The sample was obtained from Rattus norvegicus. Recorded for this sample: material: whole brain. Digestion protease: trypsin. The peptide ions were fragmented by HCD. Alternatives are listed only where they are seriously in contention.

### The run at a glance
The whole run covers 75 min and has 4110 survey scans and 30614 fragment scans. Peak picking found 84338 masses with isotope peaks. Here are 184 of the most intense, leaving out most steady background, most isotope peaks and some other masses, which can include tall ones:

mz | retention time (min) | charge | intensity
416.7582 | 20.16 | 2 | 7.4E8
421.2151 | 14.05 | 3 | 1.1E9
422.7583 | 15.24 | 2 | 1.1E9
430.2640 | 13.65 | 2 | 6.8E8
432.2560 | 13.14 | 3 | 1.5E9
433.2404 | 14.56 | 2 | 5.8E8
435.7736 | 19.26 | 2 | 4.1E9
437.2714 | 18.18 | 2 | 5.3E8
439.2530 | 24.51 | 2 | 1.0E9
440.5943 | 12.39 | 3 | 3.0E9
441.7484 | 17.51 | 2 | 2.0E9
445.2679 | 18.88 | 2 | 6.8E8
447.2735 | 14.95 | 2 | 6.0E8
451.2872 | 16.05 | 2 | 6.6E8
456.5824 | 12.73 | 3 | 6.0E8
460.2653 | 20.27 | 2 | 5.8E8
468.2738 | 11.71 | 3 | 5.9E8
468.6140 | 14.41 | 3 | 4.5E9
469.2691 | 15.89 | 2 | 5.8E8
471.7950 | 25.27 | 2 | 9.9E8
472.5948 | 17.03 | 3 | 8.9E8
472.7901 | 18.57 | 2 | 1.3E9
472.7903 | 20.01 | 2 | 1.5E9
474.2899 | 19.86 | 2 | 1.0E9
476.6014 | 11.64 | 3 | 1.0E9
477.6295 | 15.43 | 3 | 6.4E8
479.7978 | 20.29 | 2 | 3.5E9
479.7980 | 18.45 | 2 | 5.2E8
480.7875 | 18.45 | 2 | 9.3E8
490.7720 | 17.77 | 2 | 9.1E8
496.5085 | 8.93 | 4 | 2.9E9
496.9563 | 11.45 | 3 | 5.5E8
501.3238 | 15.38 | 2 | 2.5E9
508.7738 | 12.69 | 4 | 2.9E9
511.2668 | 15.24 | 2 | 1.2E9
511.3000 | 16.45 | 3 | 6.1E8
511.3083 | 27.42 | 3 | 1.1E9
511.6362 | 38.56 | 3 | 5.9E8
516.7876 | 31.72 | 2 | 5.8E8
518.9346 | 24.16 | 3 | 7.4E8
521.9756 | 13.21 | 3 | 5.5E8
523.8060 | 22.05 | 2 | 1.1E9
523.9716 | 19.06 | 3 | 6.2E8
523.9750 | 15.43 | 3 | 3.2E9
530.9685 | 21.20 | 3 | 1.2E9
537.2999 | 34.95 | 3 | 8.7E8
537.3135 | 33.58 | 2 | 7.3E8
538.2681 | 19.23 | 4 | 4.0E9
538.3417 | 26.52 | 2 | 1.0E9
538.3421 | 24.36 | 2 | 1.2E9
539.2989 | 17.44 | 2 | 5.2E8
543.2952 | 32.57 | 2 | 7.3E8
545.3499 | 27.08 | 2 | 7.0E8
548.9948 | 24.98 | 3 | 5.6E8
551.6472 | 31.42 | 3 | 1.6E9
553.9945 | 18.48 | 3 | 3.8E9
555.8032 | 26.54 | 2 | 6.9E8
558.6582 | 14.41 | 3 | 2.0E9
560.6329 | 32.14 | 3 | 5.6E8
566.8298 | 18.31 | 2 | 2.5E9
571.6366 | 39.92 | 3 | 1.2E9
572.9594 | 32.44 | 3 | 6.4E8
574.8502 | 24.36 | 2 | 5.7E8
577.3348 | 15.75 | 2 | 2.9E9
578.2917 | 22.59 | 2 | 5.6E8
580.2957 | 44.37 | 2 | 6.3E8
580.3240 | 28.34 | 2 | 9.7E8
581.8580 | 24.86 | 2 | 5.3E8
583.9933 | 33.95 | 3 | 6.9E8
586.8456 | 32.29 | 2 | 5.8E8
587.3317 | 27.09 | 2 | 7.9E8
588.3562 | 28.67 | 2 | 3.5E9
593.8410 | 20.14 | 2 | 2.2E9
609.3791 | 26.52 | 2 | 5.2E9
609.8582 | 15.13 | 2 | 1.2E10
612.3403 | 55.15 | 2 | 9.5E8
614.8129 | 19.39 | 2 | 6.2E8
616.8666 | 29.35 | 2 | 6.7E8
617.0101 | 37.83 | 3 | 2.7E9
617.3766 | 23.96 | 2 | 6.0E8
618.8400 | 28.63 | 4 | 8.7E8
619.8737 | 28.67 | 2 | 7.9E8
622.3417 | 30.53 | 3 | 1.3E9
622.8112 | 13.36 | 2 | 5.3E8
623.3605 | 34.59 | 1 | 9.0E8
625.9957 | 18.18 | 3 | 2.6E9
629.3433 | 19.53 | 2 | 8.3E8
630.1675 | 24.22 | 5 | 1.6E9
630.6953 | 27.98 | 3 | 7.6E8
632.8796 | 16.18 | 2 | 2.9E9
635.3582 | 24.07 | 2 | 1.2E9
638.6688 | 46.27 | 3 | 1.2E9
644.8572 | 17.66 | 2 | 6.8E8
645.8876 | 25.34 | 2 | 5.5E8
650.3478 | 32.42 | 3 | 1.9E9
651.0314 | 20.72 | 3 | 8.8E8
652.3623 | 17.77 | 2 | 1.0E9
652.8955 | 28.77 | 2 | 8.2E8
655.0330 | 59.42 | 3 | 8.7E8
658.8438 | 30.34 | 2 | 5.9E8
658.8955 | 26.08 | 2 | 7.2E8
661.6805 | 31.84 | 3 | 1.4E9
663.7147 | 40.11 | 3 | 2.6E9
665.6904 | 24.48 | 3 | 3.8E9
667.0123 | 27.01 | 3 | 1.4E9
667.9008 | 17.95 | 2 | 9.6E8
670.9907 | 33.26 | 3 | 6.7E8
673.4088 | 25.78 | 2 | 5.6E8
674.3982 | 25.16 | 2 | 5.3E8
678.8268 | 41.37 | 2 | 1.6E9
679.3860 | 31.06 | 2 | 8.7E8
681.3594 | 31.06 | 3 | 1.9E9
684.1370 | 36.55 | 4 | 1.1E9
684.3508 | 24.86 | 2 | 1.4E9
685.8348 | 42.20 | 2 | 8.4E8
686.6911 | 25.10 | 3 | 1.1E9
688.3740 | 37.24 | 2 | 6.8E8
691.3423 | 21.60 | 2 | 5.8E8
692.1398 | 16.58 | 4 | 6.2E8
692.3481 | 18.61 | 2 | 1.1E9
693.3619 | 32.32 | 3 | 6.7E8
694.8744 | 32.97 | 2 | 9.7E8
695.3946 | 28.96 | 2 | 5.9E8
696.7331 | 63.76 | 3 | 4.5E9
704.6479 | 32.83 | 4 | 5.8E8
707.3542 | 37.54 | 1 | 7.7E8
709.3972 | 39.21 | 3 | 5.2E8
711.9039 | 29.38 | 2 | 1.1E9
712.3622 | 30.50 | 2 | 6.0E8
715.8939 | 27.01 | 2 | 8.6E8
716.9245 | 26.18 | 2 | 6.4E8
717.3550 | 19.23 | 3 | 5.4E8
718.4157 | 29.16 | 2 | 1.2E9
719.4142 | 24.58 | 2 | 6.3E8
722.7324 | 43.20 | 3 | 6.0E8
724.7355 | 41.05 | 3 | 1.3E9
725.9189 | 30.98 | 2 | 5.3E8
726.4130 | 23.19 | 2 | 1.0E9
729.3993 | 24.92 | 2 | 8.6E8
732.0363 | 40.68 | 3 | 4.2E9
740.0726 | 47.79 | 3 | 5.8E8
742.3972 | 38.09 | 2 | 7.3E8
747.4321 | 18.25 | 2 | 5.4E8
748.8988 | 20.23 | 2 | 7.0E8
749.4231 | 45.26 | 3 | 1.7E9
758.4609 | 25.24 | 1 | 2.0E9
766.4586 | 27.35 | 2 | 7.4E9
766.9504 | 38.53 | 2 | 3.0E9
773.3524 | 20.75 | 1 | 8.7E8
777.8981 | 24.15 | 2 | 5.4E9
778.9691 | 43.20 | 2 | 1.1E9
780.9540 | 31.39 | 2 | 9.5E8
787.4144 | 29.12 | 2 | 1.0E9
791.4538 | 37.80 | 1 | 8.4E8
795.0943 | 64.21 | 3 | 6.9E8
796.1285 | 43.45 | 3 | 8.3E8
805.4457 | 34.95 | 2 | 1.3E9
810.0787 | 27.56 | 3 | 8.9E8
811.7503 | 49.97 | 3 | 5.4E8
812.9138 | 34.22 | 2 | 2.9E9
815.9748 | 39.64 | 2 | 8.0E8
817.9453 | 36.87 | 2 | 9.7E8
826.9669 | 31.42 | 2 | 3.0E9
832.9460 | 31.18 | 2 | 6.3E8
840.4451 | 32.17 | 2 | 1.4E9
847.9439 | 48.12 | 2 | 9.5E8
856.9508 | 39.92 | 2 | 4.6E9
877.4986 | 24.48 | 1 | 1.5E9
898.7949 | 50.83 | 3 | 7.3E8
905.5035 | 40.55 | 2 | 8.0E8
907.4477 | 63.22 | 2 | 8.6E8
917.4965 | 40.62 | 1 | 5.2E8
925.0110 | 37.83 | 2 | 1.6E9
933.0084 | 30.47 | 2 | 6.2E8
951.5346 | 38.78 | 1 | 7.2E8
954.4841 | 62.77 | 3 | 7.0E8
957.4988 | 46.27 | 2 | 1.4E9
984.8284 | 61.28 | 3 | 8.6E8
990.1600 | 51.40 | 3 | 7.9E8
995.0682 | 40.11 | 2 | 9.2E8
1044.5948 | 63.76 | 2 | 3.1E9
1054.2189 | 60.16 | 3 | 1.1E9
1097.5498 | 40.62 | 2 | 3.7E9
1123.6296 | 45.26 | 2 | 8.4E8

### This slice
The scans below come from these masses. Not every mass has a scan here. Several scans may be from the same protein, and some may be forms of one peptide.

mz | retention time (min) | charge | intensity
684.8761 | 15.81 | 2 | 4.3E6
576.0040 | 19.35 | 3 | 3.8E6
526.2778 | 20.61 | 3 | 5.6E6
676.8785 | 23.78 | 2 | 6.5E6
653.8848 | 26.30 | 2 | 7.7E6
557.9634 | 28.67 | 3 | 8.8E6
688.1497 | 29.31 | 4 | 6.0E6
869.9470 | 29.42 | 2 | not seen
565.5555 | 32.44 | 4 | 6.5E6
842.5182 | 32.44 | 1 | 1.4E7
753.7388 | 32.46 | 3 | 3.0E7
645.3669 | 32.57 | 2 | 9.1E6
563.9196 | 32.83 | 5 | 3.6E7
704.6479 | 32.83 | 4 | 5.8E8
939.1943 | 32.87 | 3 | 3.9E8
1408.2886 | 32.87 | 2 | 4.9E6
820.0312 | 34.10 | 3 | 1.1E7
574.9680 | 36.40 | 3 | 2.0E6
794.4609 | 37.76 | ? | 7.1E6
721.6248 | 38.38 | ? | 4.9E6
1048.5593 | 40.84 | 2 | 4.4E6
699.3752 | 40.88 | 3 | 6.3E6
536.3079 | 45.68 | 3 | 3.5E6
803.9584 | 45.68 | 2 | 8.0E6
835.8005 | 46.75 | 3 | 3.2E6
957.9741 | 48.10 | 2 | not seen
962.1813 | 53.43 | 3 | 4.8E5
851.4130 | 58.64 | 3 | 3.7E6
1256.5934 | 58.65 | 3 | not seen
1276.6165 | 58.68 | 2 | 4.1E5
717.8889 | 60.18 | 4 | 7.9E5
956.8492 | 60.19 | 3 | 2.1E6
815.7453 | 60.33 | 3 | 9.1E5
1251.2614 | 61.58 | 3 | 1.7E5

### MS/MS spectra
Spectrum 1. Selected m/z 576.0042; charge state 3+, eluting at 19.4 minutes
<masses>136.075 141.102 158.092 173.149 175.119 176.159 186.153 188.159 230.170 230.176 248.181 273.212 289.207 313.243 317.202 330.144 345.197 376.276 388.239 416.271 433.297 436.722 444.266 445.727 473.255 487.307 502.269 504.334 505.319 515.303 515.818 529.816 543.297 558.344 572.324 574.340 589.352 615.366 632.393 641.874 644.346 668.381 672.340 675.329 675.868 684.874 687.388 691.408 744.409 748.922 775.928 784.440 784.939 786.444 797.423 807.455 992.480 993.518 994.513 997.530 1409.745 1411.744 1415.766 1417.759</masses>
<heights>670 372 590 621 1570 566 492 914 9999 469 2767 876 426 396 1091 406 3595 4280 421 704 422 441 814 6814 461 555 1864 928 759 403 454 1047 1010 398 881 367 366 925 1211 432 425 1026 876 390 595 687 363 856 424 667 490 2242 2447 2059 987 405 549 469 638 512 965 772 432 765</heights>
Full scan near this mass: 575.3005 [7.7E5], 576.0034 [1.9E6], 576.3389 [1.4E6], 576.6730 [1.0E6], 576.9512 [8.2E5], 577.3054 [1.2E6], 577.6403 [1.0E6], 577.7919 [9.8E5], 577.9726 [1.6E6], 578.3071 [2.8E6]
Rank 1: (+229.16)-DVQK(+229.16)EYEK(+229.16) - high
Source protein: Sarcolemmal membrane-associated protein (Slmap, P0C219)
Matched peaks:
tag ion 230.17
y1 376.28
b1 345.20
a1 317.20
b5²⁺ 529.82
y3 668.38
y4 797.42
int QK(+229.16)E 615.37
b3 572.32
y7²⁺ 691.41
b2 444.27
y2 505.32
a2 416.27
immonium Y 136.08
b7²⁺ 675.87
y2-H2O 487.31
y6²⁺ 641.87

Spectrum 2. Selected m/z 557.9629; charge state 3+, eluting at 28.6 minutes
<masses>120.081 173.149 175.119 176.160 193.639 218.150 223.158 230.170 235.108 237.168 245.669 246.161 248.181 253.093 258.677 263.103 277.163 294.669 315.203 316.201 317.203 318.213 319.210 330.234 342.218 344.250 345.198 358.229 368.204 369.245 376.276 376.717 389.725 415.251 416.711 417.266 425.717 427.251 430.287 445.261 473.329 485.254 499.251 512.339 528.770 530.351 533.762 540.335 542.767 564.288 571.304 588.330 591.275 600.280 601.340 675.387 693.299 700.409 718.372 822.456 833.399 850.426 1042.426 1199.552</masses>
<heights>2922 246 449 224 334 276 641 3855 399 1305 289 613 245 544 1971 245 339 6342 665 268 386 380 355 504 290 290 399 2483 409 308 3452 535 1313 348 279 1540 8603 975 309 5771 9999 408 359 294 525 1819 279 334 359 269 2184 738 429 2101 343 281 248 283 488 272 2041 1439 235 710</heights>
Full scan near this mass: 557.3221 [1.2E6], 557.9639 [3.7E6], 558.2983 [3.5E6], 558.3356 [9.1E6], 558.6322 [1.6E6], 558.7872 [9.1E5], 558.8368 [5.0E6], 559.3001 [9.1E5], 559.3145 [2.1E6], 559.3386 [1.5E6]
Rank 1: (+229.16)-RSDFDFSDPK(+229.16) - high
Source protein: Vacuolar protein sorting 13 homolog A (Vps13a, A0A8I5ZVN0)
Matched peaks:
y2 473.33
b5²⁺ 425.72
b3²⁺ 294.67
tag ion 230.17
y1 376.28
immonium F 120.08
b3-NH3 571.30
b8²⁺ 600.28
b5-NH3 833.40
b5 850.43
y2²⁺ 237.17
b3 588.33
b8 1199.55
b4-NH3 718.37
b8-H2O²⁺ 591.28
b4²⁺ 368.20
int FS 235.11
b6²⁺ 499.25
b7²⁺ 542.77
b1²⁺ 193.64
y4 675.39
b5-H2O²⁺ 416.71
b7-H2O²⁺ 533.76
y5 822.46
int DF 263.10

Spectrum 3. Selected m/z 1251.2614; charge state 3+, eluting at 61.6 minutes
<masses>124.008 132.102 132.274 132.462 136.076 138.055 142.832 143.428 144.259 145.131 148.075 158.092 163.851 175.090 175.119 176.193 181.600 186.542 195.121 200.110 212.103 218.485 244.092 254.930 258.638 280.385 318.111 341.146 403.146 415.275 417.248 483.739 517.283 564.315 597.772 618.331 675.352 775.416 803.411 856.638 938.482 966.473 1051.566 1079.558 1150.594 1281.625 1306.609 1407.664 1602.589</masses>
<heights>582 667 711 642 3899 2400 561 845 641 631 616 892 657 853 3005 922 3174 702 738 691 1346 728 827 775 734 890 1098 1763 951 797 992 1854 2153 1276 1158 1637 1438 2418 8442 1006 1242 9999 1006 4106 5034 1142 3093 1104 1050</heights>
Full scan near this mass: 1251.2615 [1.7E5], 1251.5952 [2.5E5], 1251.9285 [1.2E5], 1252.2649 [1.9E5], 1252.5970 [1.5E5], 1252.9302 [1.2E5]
Rank 1: (+229.16)-GTETGQYLAMDTEGLLYGSQTPNEEC(+57.02)LFLER - fairly high
Source protein: Fibroblast growth factor 1 (Fgf1, P61149)
Matched peaks:
b7 966.47
b6 803.41
b9 1150.59
b8 1079.56
immonium Y 136.08
y10 1306.61
y1 175.12
a6 775.42
b3 517.28
y7²⁺ 483.74
int PNE 341.15
b4 618.33
b5 675.35
int PN 212.10
y4 564.32
a7 938.48
b10 1281.63
y11 1407.66
int AMD 318.11
a8 1051.57
y3 417.25
int DTEG 403.15
y1-NH3 158.09
int NE 244.09

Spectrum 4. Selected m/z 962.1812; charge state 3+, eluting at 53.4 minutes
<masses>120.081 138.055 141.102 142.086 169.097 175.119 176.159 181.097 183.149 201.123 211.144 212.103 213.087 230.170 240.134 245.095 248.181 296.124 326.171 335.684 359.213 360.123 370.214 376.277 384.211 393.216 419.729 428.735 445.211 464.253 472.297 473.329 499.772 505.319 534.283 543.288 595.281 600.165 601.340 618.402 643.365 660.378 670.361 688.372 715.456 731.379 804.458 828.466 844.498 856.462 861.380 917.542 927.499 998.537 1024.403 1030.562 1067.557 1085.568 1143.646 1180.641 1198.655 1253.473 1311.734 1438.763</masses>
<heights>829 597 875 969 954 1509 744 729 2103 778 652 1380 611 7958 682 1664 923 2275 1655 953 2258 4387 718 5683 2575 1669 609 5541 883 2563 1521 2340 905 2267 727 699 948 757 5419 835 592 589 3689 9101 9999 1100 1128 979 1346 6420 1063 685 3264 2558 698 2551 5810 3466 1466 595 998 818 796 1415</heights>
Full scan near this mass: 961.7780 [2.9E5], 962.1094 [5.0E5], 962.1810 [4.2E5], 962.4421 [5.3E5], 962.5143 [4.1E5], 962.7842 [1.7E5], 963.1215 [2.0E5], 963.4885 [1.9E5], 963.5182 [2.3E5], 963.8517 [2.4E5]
Rank 1: (+229.16)-ELESPAAASLLAPM(+15.99)DLGEEPLEK(+229.16) - high
Source protein: Ectonucleotide pyrophosphatase/phosphodiesterase family member 1 (Enpp1, Q924C3)
Matched peaks:
y4 715.46
b4 688.37
tag ion 230.17
b6 856.46
b9-H2O 1067.56
y1 376.28
b3 601.34
int PM(+15.99)D 360.12
b4-H2O 670.36
b9 1085.57
b7 927.50
b8 998.54
y7 1030.56
y2 505.32
b1 359.21
int PL-CO 183.15
int PM(+15.99) 245.10
b2 472.30
y8 1143.65
y11-CH4SO 1438.76
y5 844.50
b10 1198.66
a6 828.47
int PA 169.10
int PA-CO 141.10
y3 618.40
b11 1311.73
int SL 201.12
int PAA 240.13
int PL 211.14
b10-H2O 1180.64
a4 660.38

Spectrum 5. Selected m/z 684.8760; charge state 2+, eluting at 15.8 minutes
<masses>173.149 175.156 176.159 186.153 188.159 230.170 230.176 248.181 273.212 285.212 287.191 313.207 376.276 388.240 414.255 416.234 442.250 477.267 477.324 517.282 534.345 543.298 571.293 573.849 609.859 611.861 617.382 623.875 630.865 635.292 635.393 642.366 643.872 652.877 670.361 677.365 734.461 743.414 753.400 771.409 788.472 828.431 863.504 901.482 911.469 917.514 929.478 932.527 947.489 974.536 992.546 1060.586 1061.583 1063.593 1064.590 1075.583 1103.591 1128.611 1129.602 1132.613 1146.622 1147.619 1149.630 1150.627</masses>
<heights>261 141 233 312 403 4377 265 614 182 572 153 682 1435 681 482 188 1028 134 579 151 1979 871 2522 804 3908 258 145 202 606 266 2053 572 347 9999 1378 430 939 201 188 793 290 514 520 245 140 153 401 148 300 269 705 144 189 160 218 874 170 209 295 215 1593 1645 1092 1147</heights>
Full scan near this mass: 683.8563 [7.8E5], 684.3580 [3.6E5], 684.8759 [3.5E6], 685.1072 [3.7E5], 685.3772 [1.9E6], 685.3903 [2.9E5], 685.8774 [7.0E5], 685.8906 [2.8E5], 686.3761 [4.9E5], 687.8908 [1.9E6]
Rank 1: (+229.16)-M(+15.99)EEVTGTK(+229.16) - high
Source protein: Insulin-like growth factor 1 receptor (Igf1r, P24062)
Matched peaks:
precursor-CH4SO²⁺ 652.88
tag ion 230.17
b3-CH4SO 571.29
y4 635.39
y3 534.35
y1 376.28
b4-CH4SO 670.36
b2-CH4SO 442.25
y5 734.46
b5-CH4SO 771.41
y7 992.55
y2 477.32
y6 863.50
b6-CH4SO 828.43
b7-CH4SO 929.48
y7-H2O 974.54
b3 635.29
y4-H2O 617.38

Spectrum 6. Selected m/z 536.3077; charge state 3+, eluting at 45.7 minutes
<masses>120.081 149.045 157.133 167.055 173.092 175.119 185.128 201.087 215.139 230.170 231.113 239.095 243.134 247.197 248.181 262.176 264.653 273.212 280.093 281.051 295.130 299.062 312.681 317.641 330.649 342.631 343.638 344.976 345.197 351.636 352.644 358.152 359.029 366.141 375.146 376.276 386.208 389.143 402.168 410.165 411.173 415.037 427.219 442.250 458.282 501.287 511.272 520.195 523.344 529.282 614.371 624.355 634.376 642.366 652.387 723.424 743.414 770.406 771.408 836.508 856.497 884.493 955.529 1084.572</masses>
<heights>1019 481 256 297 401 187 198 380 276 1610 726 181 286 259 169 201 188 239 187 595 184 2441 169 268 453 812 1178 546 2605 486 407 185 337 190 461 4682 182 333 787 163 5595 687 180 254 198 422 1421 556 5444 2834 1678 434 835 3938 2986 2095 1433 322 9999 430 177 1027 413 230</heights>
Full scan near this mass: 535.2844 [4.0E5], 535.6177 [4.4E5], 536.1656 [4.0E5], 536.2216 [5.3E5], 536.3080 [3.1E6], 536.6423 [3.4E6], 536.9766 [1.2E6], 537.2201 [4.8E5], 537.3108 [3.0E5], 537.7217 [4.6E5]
Rank 1: (+229.16)-DPSLELAEFK(+229.16) - high
Source protein: Vacuolar protein sorting 13 homolog A (Vps13a, A0A8I5ZVN0)
Matched peaks:
b5 771.41
y2 523.34
y1 376.28
b4 642.37
y3 652.39
b3 529.28
b1 345.20
y4 723.42
a4 614.37
tag ion 230.17
a5 743.41
b3-H2O 511.27
b6 884.49
immonium F 120.08
y3-H2O 634.38
b4-H2O 624.36
y5 836.51
a3 501.29
b7 955.53
int AE-CO 173.09
int AE 201.09
int LE 243.13
int LE-CO 215.14
int LA-CO 157.13
b2 442.25
b8 1084.57
y2²⁺ 262.18
int LA 185.13
int PSLE 427.22
a6 856.50

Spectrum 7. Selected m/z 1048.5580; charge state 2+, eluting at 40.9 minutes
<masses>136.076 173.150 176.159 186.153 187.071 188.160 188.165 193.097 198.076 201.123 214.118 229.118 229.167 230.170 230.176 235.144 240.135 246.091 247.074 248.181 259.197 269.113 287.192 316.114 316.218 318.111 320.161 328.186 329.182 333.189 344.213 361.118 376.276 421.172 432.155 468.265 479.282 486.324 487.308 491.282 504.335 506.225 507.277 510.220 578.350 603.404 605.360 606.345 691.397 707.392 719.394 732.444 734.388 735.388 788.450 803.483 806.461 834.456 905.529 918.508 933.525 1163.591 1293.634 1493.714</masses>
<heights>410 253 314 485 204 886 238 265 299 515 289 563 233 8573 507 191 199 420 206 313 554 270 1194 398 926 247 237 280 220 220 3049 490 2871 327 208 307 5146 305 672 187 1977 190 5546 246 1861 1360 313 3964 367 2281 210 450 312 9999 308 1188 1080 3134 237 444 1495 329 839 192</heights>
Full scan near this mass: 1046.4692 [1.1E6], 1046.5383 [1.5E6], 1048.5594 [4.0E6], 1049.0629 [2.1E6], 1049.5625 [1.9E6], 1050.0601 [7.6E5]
Rank 1: (+229.16)-GGYVEVVNMDAEVQK(+229.16) - high
Source protein: Alanine aminotransferase 1 (Gpt, P25409)
Matched peaks:
b5 735.39
tag ion 230.17
b3 507.28
a3 479.28
b4 606.35
b6 834.46
b2 344.21
y1 376.28
a5 707.39
y2 504.34
a4 578.35
b7 933.53
y3 603.40
b1 287.19
y5 803.48
a6 806.46
a2 316.22
b10 1293.63
y2-NH3 487.31
int VE 229.12
a1 259.20
int VE-CO 201.12
int NMD 361.12
y4 732.44
y6 918.51
int NM 246.09
immonium Y 136.08
int DAE 316.11
y8 1163.59
y2-H2O 486.32
int VN 214.12
int VEV 328.19
int MDA 318.11
a7 905.53
int GYV 320.16
int NMDA 432.16
int MD 247.07
int DA 187.07
b12 1493.71

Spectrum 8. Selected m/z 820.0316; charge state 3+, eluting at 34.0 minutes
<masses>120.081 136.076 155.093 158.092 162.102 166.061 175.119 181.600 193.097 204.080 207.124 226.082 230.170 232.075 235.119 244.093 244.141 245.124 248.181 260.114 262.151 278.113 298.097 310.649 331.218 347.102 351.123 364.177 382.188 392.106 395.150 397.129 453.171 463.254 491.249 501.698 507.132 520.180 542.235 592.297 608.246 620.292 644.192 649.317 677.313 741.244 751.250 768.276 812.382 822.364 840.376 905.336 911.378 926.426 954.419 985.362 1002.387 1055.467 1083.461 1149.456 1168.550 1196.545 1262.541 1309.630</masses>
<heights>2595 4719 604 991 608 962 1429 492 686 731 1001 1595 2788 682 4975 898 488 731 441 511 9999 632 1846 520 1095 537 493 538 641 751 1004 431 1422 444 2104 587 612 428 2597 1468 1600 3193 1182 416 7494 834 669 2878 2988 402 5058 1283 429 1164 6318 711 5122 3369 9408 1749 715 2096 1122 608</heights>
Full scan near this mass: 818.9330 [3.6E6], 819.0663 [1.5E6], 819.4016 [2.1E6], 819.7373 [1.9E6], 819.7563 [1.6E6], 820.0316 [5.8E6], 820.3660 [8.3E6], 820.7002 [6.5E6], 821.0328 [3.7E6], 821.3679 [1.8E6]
Rank 1: (+229.16)-TC(+57.02)EGYNEIIFPHC(+57.02)AC(+57.02)DSR - high
Source protein: Sorting nexin-27 (Snx27, Q8K4V4)
Matched peaks:
y2 262.15
b7 1083.46
b4 677.31
b6 954.42
y8 1002.39
b5 840.38
int PH 235.12
immonium Y 136.08
a7 1055.47
b3 620.29
a5 812.38
y6 768.28
tag ion 230.17
immonium F 120.08
b2 491.25
b8 1196.55
int HC(+57.02) 298.10
y9 1149.46
y5 608.25
int NE-H2O 226.08
a3 592.30
y1 175.12
y7²⁺ 453.17
y7 905.34
a6 926.43
y10 1262.54
b1 331.22
int PHC(+57.02) 395.15
int PH-CO 207.12
y1-NH3 158.09
int NE 244.09
int PHC(+57.02)AC(+57.02)D 741.24
int C(+57.02)AC(+57.02) 392.11
y2-NH3 245.12
int C(+57.02)A-CO 204.08
a8 1168.55
y8-NH3 985.36
int C(+57.02)A 232.08
y6-NH3 751.25
int FPH 382.19
int YN 278.11
int C(+57.02)AC(+57.02)D 507.13
b9 1309.63
y8²⁺ 501.70
int C(+57.02)EG 347.10
y2-H2O 244.14
a2 463.25
y4-NH3 520.18
a4 649.32
b5-H2O 822.36

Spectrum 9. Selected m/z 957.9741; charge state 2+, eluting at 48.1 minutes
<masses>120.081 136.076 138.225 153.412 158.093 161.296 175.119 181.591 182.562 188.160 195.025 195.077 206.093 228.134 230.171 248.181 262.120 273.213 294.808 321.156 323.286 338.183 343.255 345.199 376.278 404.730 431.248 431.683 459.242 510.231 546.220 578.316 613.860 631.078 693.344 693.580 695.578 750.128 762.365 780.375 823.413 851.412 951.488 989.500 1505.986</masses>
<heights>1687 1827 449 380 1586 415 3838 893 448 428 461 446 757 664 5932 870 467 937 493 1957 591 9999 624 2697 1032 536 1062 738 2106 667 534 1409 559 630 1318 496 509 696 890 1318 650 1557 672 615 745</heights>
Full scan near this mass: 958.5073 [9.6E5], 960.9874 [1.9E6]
Rank 1: (+229.16)-DNFSSAVAGVVEGDYR - fairly high
Source protein: BBSome complex member BBS2 (Bbs2, Q99MH9)
Matched peaks:
y2 338.18
tag ion 230.17
y1 175.12
b1 345.20
b2 459.24
y2-NH3 321.16
immonium Y 136.08
immonium F 120.08
y1-NH3 158.09
b6 851.41
a3 578.32
b4 693.34
b5 780.38
a2 431.25
b5-H2O 762.37
y4 510.23
int VAG 228.13
a6 823.41
int NF 262.12

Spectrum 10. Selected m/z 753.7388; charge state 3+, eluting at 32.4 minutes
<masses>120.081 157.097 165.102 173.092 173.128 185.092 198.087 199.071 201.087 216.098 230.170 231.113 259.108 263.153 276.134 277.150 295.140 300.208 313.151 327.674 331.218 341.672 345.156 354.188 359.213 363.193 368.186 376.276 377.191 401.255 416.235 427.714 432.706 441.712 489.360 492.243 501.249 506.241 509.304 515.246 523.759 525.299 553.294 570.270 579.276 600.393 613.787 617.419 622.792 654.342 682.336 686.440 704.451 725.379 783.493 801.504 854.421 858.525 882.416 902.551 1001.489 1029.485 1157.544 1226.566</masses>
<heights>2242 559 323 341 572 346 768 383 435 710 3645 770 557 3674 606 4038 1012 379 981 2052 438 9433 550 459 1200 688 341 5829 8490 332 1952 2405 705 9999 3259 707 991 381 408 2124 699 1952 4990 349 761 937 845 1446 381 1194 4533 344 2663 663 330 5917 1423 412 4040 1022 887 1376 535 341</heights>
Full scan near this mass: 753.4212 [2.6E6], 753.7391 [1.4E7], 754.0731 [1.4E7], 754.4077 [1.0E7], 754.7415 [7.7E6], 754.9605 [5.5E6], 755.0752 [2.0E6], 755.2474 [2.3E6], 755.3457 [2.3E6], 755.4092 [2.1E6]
Rank 1: (+229.16)-EGHEAEFQSLTPSQIK(+229.16) - high
Source protein: Similar to human chromosome 1 open reading frame 198 (C19h1orf198, D3ZY47)
Matched peaks:
b6²⁺ 441.71
b4²⁺ 341.67
b5²⁺ 377.19
y5 801.50
y1 376.28
b3 553.29
b4 682.34
b6 882.42
b3²⁺ 277.15
tag ion 230.17
y2 489.36
y4 704.45
immonium F 120.08
b7²⁺ 515.25
b2 416.24
a3 525.30
y3 617.42
a6 854.42
b7 1029.49
b1 359.21
a4 654.34
y6 902.55
int PSQ-H2O 295.14
int PSQ 313.15
y3-NH3 600.39
a7 1001.49
b9-H2O²⁺ 613.79
int QS-H2O 198.09
b8²⁺ 579.28
int QS 216.10
b6-H2O²⁺ 432.71
int FQ 276.13
int PS-CO 157.10
b8 1157.54
a1 331.22
int EA 201.09
b9²⁺ 622.79
b7-H2O²⁺ 506.24
b8-H2O²⁺ 570.27
int PS 185.09
y4-H2O 686.44
b5-H2O²⁺ 368.19
b9-H2O 1226.57
int EA-CO 173.09
y5²⁺ 401.26
y5-H2O 783.49

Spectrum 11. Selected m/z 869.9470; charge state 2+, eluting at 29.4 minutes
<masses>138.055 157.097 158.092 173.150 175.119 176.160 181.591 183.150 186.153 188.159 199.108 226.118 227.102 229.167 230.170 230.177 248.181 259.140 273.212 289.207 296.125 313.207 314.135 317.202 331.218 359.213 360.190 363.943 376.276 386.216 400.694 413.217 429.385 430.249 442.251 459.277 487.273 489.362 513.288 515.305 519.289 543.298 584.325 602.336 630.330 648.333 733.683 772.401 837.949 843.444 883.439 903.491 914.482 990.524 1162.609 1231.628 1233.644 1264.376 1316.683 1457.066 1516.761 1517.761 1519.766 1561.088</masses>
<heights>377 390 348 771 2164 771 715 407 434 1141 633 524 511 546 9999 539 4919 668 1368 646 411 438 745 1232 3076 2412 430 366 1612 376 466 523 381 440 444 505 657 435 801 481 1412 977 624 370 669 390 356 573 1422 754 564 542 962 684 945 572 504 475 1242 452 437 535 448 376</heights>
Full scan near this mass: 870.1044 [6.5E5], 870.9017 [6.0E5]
Rank 1: (+229.16)-EM(+15.99)AATSAAIEAATTR - high
Source protein: Huntingtin interacting protein 1 (Hip1, A0A8I6GA90)
Matched peaks:
tag ion 230.17
a1 331.22
b1 359.21
y1 175.12
precursor-CH4SO²⁺ 837.95
y5 519.29
y14-CH4SO 1316.68
b8-CH4SO 914.48
y12 1162.61
b3-CH4SO 513.29
b7-CH4SO 843.44
y10 990.52
y2-NH3 259.14
b4-CH4SO 584.33
b6-CH4SO 772.40
y9 903.49
y13 1233.64
b2-CH4SO 442.25
y3-NH3 360.19
y1-NH3 158.09

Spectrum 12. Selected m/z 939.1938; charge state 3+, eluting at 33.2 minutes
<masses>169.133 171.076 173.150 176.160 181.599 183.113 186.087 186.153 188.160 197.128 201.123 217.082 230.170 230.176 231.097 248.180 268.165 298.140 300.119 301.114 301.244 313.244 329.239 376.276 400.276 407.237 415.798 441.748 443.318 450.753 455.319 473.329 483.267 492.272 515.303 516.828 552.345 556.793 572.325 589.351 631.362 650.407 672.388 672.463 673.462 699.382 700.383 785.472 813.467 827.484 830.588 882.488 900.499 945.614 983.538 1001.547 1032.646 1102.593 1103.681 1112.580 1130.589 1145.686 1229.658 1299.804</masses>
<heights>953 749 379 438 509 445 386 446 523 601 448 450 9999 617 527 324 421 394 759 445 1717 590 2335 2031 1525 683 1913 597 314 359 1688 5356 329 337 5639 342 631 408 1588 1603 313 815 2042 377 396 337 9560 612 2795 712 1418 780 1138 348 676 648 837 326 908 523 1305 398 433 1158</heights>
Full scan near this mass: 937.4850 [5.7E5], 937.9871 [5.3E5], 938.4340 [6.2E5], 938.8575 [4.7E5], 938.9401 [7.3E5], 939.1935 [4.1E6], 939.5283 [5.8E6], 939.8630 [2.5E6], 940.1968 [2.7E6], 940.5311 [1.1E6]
Rank 1: (+229.16)-VADGQISTEVSEAPVASDK(+229.16)PK(+229.16) - high
Source protein: Sodium- and chloride-dependent GABA transporter 1 (Slc6a1, P23978)
Matched peaks:
tag ion 230.17
b5 700.38
b3 515.30
y2 473.33
b6 813.47
b1 329.24
a5 672.39
y1 376.28
y3²⁺ 415.80
a1 301.24
y2-H2O 455.32
b4 572.33
b2 400.28
y3 830.59
b9 1130.59
y8 1299.80
b7 900.50
int PV-CO 169.13
y6 1103.68
y5 1032.65
y8²⁺ 650.41
b7-H2O 882.49
int PVASDK(+229.16) 827.48
b8-H2O 983.54
b8 1001.55
y6²⁺ 552.35
a6 785.47
int PV 197.13
int TE 231.10
b9-H2O 1112.58
int SE 217.08
int IS 201.12
int IS-H2O 183.11
int DGQ 301.11
b10 1229.66
int APV 268.17
int EAP 298.14
int GQ 186.09
y4 945.61
y5²⁺ 516.83
a9 1102.59
int ASDK(+229.16) 631.36

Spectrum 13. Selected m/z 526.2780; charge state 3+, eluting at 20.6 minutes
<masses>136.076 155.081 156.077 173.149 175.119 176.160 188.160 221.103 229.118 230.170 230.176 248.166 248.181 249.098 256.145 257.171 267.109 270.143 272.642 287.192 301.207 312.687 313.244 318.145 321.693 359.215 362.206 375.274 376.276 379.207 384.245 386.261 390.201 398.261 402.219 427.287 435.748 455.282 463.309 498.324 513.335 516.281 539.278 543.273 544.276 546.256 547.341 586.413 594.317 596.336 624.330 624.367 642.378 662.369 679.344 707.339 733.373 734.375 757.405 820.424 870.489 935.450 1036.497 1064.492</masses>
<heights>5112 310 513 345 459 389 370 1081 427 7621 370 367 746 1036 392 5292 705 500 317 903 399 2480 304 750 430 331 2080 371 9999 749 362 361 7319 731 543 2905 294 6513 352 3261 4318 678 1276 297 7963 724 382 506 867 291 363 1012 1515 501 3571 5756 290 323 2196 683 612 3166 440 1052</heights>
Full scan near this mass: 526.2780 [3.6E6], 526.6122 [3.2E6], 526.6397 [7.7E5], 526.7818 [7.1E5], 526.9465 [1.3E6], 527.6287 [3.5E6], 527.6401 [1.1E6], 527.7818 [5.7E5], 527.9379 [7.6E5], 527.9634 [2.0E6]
Rank 1: (+229.16)-C(+57.02)PGYLDEHK(+229.16) - high
Source protein: Vacuolar protein sorting 13 homolog A (Vps13a, A0A8I5ZVN0)
Matched peaks:
y1 376.28
b3 544.28
tag ion 230.17
b1 390.20
b4 707.34
y2²⁺ 257.17
immonium Y 136.08
y2 513.34
a4 679.34
b6 935.45
y3-H2O²⁺ 312.69
y4 757.41
a1 362.21
y3 642.38
b7 1064.49
int EH-H2O 249.10
y3-H2O 624.37
y8²⁺ 594.32
int PGY 318.15
y4²⁺ 379.21
int PGYLD 546.26
int EH 267.11
b5 820.42
a3 516.28
y5 870.49
a7 1036.50
y3²⁺ 321.69
int LD 229.12
int PG 155.08
y5²⁺ 435.75

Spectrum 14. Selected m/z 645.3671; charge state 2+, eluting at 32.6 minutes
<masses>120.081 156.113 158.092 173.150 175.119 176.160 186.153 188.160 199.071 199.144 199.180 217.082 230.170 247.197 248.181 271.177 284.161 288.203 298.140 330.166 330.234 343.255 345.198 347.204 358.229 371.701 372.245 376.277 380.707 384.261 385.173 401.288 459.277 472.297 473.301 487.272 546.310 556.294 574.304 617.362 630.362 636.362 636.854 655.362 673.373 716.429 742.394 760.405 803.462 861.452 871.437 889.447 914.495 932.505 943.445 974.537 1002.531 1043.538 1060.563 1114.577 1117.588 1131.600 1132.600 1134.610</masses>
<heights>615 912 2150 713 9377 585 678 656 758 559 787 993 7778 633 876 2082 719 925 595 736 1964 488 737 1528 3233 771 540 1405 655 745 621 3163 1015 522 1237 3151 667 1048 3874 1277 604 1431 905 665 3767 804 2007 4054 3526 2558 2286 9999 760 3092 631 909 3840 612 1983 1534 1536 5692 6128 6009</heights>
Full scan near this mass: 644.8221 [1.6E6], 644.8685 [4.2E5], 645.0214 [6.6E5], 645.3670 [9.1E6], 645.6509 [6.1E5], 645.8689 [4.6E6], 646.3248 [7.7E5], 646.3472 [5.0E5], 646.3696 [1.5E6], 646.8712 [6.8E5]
Rank 1: (+229.16)-QESVSELLR - high
Source protein: Ectonucleotide pyrophosphatase/phosphodiesterase family member 1 (Enpp1, Q924C3)
Matched peaks:
b6 889.45
y1 175.12
tag ion 230.17
b5 760.41
b3 574.30
b7 1002.53
b4 673.37
y7 803.46
b1 358.23
y3 401.29
b2 487.27
y8 932.51
a6 861.45
b6-H2O 871.44
y1-NH3 158.09
y2-NH3 271.18
b5-H2O 742.39
a1 330.23
precursor-H2O²⁺ 636.36
y5 617.36
b3-H2O 556.29
a2 459.28
int ES 217.08
y2 288.20
a7 974.54
precursor-NH3²⁺ 636.85
y6 716.43
y8-H2O 914.50
int ES-H2O 199.07
y3-NH3 384.26
int SEL 330.17
a3 546.31
b4-H2O 655.36

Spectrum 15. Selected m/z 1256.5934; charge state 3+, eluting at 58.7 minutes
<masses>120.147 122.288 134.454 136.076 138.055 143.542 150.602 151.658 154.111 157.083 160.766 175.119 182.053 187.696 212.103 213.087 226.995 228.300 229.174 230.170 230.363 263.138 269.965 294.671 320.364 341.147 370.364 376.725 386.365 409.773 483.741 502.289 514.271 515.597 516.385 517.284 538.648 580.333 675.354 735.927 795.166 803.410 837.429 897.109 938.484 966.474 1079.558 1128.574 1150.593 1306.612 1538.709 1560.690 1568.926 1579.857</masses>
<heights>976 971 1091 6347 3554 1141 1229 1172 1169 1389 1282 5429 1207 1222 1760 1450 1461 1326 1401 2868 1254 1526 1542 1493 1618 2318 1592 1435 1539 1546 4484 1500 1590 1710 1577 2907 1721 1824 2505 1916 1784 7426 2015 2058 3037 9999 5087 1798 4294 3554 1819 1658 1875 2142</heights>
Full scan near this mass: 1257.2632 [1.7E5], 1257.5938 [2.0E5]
Relative to scan 3, the neutral mass is about 16.00 Da heavier. The peaks in common include that scan's b5, b6, b7, b8, b9, y1, y7²⁺ and y10.
Rank 1: (+229.16)-GTETGQYLAM(+15.99)DTEGLLYGSQTPNEEC(+57.02)LFLER - fairly high
Source protein: Fibroblast growth factor 1 (Fgf1, P61149)
Matched peaks:
b7 966.47
b6 803.41
immonium Y 136.08
y1 175.12
b8 1079.56
y7²⁺ 483.74
b9 1150.59
y10 1306.61
a7 938.48
b3 517.28
tag ion 230.17
b5 675.35
int PNE 341.15
y6 837.43
y26-NH3²⁺ 1538.71
int PN 212.10

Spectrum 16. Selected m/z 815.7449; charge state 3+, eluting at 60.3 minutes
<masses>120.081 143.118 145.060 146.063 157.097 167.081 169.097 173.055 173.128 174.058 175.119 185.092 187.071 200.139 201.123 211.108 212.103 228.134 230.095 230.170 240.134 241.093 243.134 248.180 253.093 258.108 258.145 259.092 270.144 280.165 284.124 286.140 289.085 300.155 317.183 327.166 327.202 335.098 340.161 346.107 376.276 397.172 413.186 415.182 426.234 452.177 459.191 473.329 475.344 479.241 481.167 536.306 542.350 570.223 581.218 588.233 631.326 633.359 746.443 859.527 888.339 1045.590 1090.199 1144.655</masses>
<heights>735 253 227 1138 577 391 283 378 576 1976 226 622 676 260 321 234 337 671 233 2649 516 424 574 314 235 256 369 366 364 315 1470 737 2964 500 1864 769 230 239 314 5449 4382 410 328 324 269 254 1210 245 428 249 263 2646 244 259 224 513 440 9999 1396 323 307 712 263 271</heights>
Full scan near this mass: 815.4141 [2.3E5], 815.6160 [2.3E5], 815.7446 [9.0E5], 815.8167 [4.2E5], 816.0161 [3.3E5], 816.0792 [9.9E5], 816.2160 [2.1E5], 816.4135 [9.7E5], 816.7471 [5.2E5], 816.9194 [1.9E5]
Rank 1: (+42.01)-MDGLEENGSVVQVGELLPC(+57.02)K(+229.16) - high
Source protein: Zinc finger C2HC domain-containing protein 1A (Zc2hc1a, A0A8I6GA23)
Matched peaks:
y3 633.36
b3 346.11
y1 376.28
b2 289.09
tag ion 230.17
y2 536.31
b1 174.06
y3²⁺ 317.18
y4 746.44
b4 459.19
a1 146.06
int DGL 286.14
y7 1045.59
int GE 187.07
int VQ 228.13
int VG 157.10
int LE 243.13
b5 588.23
int GLE 300.16
int DG 173.06
int EE 259.09
int DGLE 415.18
y5 859.53
b8 888.34
y8 1144.66
int VQ-CO 200.14
b5-H2O 570.22
int VVQ 327.20
int GS 145.06

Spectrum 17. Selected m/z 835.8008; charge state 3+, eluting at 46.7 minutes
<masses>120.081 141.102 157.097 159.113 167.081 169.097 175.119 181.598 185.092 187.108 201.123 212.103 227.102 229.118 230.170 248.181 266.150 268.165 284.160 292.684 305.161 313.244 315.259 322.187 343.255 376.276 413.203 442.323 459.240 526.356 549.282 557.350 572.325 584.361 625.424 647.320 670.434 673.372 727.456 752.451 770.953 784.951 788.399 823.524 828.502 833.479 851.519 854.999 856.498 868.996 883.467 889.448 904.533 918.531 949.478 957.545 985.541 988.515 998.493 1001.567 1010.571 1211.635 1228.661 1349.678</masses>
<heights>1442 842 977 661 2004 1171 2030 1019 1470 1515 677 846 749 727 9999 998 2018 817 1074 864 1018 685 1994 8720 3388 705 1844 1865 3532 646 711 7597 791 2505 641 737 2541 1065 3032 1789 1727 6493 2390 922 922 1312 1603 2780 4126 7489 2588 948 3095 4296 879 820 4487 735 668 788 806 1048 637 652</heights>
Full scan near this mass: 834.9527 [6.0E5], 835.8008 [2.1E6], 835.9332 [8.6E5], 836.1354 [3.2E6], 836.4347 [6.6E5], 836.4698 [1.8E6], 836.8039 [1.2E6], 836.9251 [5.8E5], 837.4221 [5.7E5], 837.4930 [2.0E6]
Rank 1: (+229.16)-IVDLGEEPEK(+229.16)PAVPSVEAAP - high
Source protein: RCG35008 (rCG_35008, A6HFC5)
Matched peaks:
tag ion 230.17
b3 557.35
b12²⁺ 869.00
b10²⁺ 784.95
b7 985.54
b13²⁺ 918.53
b6 856.50
b1 343.26
b5 727.46
b4 670.43
int PEK(+229.16) 584.36
int VPS-H2O 266.15
int PS-H2O 167.08
a1 315.26
b2 442.32
int PSVE 413.20
int PEK(+229.16)PA 752.45
int PEK(+229.16)PAV 851.52
y2 187.11
int PS 185.09
b11²⁺ 833.48
y2-H2O 169.10
int VPS 284.16
b9 1211.64
int PS-CO 157.10
a6 828.50
a7 957.55
int PAV 268.17
b15²⁺ 1010.57
b15-H2O²⁺ 1001.57
int EP 227.10
int DL 229.12
int DL-CO 201.12
int K(+229.16)PA 526.36
int K(+229.16)PAV 625.42

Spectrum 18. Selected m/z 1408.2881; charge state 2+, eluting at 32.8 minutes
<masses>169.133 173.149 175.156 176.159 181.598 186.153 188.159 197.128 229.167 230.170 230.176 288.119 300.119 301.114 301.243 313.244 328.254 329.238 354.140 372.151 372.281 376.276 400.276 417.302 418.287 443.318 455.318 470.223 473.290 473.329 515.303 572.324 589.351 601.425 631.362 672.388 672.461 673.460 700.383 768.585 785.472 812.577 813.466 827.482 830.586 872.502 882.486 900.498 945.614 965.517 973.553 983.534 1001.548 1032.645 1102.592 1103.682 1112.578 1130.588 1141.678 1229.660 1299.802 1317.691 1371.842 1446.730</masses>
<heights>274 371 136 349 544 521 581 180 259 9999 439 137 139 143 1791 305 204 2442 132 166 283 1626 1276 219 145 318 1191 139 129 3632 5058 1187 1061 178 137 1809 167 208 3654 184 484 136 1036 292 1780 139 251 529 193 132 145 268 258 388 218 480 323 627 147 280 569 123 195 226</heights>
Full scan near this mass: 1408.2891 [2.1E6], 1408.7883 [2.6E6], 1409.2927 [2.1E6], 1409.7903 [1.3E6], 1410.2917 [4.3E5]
The same neutral mass as scan 12, at another charge and at about the same time. The peaks in common include that scan's b10, y1, y2, y3, y4, y5, y6 and y8.
Rank 1: (+229.16)-VADGQISTEVSEAPVASDK(+229.16)PK(+229.16) - high
Source protein: Sodium- and chloride-dependent GABA transporter 1 (Slc6a1, P23978)
Matched peaks:
tag ion 230.17
b3 515.30
b5 700.38
y2 473.33
b1 329.24
a5 672.39
a1 301.24
y3 830.59
y1 376.28
b2 400.28
y2-H2O 455.32
b4 572.32
b6 813.47
b9 1130.59
y8 1299.80
b7 900.50
a6 785.47
y6 1103.68
y5 1032.65
b9-H2O 1112.58
int PVASDK(+229.16) 827.48
a2 372.28
b10 1229.66
int PV-CO 169.13
b8-H2O 983.53
b8 1001.55
b7-H2O 882.49
a9 1102.59
y4 945.61
int PV 197.13
int ADGQ 372.15
a8 973.55
int DGQ 301.11
int PVASD 470.22
a7 872.50
int SEA 288.12
int ASDK(+229.16) 631.36
y3-H2O 812.58
int DK(+229.16) 473.29

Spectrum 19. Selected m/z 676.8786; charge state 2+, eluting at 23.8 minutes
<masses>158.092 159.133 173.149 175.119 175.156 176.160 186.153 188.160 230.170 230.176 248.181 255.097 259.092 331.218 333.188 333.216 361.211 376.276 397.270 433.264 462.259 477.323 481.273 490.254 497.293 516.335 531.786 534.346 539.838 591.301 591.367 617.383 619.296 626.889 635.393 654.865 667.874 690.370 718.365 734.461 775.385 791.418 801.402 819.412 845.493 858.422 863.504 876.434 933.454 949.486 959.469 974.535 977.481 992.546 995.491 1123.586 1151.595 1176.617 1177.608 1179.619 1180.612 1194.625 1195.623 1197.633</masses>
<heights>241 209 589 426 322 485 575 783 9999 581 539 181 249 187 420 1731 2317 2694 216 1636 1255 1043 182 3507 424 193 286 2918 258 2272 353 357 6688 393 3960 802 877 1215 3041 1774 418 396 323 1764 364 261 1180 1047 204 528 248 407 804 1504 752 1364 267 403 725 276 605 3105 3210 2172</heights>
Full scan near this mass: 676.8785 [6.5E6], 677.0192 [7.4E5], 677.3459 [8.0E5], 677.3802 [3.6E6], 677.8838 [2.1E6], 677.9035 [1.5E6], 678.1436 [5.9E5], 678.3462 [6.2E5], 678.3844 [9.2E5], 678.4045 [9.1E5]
Relative to scan 5, the neutral mass is about 15.99 Da lighter. Shared peaks include scan 5's y1, y2, y3, y4, y5, y6 and y7. Moved by the same mass: scan 5's b3 to 619.30.
Rank 1: (+229.16)-MEEVTGTK(+229.16) - high
Source protein: Insulin-like growth factor 1 receptor (Igf1r, P24062)
Matched peaks:
tag ion 230.17
b3 619.30
y4 635.39
b2 490.25
b4 718.37
y3 534.35
y1 376.28
b1 361.21
a3 591.30
y5 734.46
b5 819.41
a1 333.22
y7 992.55
a2 462.26
a4 690.37
y6 863.50
b6 876.43
y2 477.32
precursor-H2O²⁺ 667.87
b7 977.48
a7 949.49
y7-H2O 974.54
a5 791.42
y6-H2O 845.49
y4-H2O 617.38
b5-H2O 801.40
b6-H2O 858.42
int EE 259.09
b7-H2O 959.47
y3-H2O 516.34

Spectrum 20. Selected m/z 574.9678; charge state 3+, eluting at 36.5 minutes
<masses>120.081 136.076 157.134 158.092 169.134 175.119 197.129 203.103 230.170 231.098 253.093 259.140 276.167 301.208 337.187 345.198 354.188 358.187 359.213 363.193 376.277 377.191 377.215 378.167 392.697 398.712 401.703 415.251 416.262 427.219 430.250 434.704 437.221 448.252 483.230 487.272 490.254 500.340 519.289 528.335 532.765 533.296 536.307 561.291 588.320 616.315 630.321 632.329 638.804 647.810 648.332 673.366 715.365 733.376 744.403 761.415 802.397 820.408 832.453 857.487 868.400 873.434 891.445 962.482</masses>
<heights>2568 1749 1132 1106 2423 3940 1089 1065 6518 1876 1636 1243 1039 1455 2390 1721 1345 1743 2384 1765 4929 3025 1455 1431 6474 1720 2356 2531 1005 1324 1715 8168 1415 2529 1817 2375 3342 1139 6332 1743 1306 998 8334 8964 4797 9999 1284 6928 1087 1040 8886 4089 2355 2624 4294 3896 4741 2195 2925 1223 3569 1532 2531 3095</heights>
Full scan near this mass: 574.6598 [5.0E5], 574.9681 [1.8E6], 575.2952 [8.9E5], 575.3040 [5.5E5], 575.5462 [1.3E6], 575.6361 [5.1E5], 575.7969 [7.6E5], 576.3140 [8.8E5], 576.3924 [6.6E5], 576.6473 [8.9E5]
Relative to scan 11, the neutral mass is about 16.00 Da lighter. Recurring here: scan 11's b1, y1 and y5.
Rank 1: (+229.16)-EMAATSAAIEAATTR - high
Source protein: Huntingtin interacting protein 1 (Hip1, A0A8I6GA90)
Matched peaks:
b3 561.29
y6 648.33
b4 632.33
tag ion 230.17
y5 519.29
b6-H2O 802.40
y1 175.12
y7 761.42
b2 490.25
b8 962.48
y8 832.45
b5 733.38
b7 891.45
y4 448.25
b1 359.21
b5-H2O 715.37
b6 820.41
b7-H2O 873.43
y3 377.22
y6-H2O 630.32
y2-NH3 259.14
y1-NH3 158.09
int TT 203.10
y2 276.17
a3 533.30

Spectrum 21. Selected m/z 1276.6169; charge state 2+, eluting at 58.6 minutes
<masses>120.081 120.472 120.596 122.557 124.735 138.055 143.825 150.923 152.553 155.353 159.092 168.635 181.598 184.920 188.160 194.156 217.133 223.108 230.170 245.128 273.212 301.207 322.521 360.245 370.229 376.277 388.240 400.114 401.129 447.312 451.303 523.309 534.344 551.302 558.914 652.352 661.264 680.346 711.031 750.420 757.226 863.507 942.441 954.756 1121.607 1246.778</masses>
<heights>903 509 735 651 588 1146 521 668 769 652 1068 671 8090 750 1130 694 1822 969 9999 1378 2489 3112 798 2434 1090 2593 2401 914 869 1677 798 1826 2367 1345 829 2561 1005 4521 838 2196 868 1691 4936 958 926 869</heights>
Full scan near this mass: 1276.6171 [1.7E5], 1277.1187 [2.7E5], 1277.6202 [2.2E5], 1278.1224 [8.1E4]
Rank 1: (+229.16)-ASYEFDSPFWDDISESAK(+229.16) - high
Source protein: Calcium/calmodulin-dependent protein kinase type 1B (Pnck, O70150)
Matched peaks:
tag ion 230.17
b6 942.44
b4 680.35
b1 301.21
y1 376.28
a4 652.35
a1 273.21
a2 360.25
b2 388.24
y3 534.34
y5 750.42
a3 523.31
int PF-CO 217.13
y6 863.51
y2 447.31
int PF 245.13
b3 551.30
b2-H2O 370.23
immonium W 159.09
int PFWDD 661.26
immonium F 120.08

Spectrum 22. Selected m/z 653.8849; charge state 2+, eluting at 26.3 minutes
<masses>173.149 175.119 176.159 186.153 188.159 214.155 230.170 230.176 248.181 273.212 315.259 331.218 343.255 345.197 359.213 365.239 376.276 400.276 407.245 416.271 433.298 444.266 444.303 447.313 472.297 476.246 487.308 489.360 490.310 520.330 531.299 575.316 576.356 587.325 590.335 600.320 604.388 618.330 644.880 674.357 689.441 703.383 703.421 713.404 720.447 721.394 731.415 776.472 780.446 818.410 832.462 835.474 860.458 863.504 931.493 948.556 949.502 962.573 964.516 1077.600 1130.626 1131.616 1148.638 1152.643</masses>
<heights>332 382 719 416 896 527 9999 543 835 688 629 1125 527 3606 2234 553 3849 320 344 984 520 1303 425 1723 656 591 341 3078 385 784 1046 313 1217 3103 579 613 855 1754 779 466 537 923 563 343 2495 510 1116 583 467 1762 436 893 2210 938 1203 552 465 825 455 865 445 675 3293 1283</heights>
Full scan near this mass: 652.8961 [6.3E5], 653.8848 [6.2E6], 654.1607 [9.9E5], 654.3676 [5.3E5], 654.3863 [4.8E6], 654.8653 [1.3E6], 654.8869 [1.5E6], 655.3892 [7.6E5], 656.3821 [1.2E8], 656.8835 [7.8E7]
Rank 1: (+229.16)-IEDSSIGK(+229.16) - fairly high
Source protein: Zinc finger protein 638 (Zfp638, A0ABK0LYF2)
Matched peaks:
tag ion 230.17
y1 376.28
b3 587.33
y5 720.45
b7 931.49
y2-NH3 416.27
y6 835.47
precursor-H2O²⁺ 644.88
b2 472.30
a1 315.26
y5-NH3 703.42
b1 343.26
y2 433.30
b4 674.36
y7 964.52
a2 444.30

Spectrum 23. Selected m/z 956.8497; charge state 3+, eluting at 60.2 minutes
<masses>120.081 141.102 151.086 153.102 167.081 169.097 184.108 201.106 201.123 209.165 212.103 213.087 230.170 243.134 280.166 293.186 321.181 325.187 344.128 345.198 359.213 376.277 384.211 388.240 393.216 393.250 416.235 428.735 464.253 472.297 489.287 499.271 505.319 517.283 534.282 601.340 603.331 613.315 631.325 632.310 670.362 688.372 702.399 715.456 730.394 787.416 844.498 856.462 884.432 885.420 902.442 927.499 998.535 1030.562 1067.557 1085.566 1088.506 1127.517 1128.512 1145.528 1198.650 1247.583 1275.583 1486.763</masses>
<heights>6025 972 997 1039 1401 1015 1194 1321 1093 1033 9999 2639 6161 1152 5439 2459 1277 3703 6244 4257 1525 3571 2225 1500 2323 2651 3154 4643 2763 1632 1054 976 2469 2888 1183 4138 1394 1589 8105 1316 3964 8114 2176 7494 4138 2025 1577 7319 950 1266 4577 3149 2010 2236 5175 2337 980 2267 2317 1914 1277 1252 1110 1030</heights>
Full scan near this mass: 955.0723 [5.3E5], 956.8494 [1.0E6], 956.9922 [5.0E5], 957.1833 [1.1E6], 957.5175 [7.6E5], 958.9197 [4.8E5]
Against scan 4, the neutral mass is about 15.99 Da lighter. The peaks in common include scan 4's b8, b9, b10, y1, y2, y4, y5 and y7.
Rank 1: (+229.16)-ELESPAAASLLAPMDLGEEPLEK(+229.16) - high
Source protein: Ectonucleotide pyrophosphatase/phosphodiesterase family member 1 (Enpp1, Q924C3)
Matched peaks:
b4 688.37
y4 715.46
b6 856.46
int PMD 344.13
tag ion 230.17
b9-H2O 1067.56
b3 601.34
b4-H2O 670.36
y1 376.28
b7 927.50
y2 505.32
b9 1085.57
y7 1030.56
b8 998.54
b2 472.30
y5 844.50
b1 359.21
b10 1198.65
y11 1486.76

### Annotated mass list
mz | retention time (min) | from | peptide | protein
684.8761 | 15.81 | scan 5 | (+229.16)-M(+15.99)EEVTGTK(+229.16) | Igf1r
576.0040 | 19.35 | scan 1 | (+229.16)-DVQK(+229.16)EYEK(+229.16) | Slmap
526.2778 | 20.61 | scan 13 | (+229.16)-C(+57.02)PGYLDEHK(+229.16) | Vps13a
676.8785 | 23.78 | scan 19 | (+229.16)-MEEVTGTK(+229.16) | Igf1r
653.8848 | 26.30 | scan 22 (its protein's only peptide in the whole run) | (+229.16)-IEDSSIGK(+229.16) | Zfp638 (rests on one peptide)
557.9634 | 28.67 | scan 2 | (+229.16)-RSDFDFSDPK(+229.16) | Vps13a
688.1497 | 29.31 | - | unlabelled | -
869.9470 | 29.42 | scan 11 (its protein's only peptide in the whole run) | (+229.16)-EM(+15.99)AATSAAIEAATTR | Hip1 (rests on one peptide)
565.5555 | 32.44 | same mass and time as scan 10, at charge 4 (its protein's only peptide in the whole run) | (+229.16)-EGHEAEFQSLTPSQIK(+229.16) | C19h1orf198 (rests on one peptide)
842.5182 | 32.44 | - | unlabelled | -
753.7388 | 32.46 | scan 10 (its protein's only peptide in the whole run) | (+229.16)-EGHEAEFQSLTPSQIK(+229.16) | C19h1orf198 (rests on one peptide)
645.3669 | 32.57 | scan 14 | (+229.16)-QESVSELLR | Enpp1
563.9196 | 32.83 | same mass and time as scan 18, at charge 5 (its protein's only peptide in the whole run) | (+229.16)-VADGQISTEVSEAPVASDK(+229.16)PK(+229.16) | Slc6a1 (rests on one peptide)
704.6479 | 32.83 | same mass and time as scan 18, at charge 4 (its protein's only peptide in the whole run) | (+229.16)-VADGQISTEVSEAPVASDK(+229.16)PK(+229.16) | Slc6a1 (rests on one peptide)
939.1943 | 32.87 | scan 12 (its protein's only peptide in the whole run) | (+229.16)-VADGQISTEVSEAPVASDK(+229.16)PK(+229.16) | Slc6a1 (rests on one peptide)
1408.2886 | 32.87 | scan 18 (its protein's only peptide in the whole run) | (+229.16)-VADGQISTEVSEAPVASDK(+229.16)PK(+229.16) | Slc6a1 (rests on one peptide)
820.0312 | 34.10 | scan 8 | (+229.16)-TC(+57.02)EGYNEIIFPHC(+57.02)AC(+57.02)DSR | Snx27
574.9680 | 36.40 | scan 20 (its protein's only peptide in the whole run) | (+229.16)-EMAATSAAIEAATTR | Hip1 (rests on one peptide)
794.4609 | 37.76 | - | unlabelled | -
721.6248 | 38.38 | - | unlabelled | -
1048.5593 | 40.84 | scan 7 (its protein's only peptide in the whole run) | (+229.16)-GGYVEVVNMDAEVQK(+229.16) | Gpt (rests on one peptide)
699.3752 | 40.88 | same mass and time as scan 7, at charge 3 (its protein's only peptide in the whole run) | (+229.16)-GGYVEVVNMDAEVQK(+229.16) | Gpt (rests on one peptide)
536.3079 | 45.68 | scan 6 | (+229.16)-DPSLELAEFK(+229.16) | Vps13a
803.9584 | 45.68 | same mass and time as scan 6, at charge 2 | (+229.16)-DPSLELAEFK(+229.16) | Vps13a
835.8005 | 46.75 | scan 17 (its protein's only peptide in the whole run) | (+229.16)-IVDLGEEPEK(+229.16)PAVPSVEAAP | RCG35008 (A6HFC5) (rests on one peptide)
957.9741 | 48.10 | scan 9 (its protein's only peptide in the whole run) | (+229.16)-DNFSSAVAGVVEGDYR | Bbs2 (rests on one peptide)
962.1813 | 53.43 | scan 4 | (+229.16)-ELESPAAASLLAPM(+15.99)DLGEEPLEK(+229.16) | Enpp1
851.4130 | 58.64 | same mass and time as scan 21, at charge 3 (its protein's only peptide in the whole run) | (+229.16)-ASYEFDSPFWDDISESAK(+229.16) | Pnck (rests on one peptide)
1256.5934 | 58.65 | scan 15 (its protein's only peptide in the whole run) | (+229.16)-GTETGQYLAM(+15.99)DTEGLLYGSQTPNEEC(+57.02)LFLER | Fgf1 (rests on one peptide)
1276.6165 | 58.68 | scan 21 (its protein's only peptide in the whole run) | (+229.16)-ASYEFDSPFWDDISESAK(+229.16) | Pnck (rests on one peptide)
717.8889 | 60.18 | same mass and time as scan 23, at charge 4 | (+229.16)-ELESPAAASLLAPMDLGEEPLEK(+229.16) | Enpp1
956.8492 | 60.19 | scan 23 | (+229.16)-ELESPAAASLLAPMDLGEEPLEK(+229.16) | Enpp1
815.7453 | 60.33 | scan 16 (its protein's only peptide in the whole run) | (+42.01)-MDGLEENGSVVQVGELLPC(+57.02)K(+229.16) | Zc2hc1a (rests on one peptide)
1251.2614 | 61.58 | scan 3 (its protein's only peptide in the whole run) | (+229.16)-GTETGQYLAMDTEGLLYGSQTPNEEC(+57.02)LFLER | Fgf1 (rests on one peptide)

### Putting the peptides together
- Scans 2, 6 and 13: 3 peptides of Vacuolar protein sorting 13 homolog A (Vps13a, A0A8I5ZVN0). These scans cover residues 267-276, 933-941 and 1416-1425 of its 3456 residues.
- Scans 4, 14 and 23: 2 peptides of Ectonucleotide pyrophosphatase/phosphodiesterase family member 1 (Enpp1, Q924C3). These scans cover residues 22-44 and 886-894 of its 906 residues.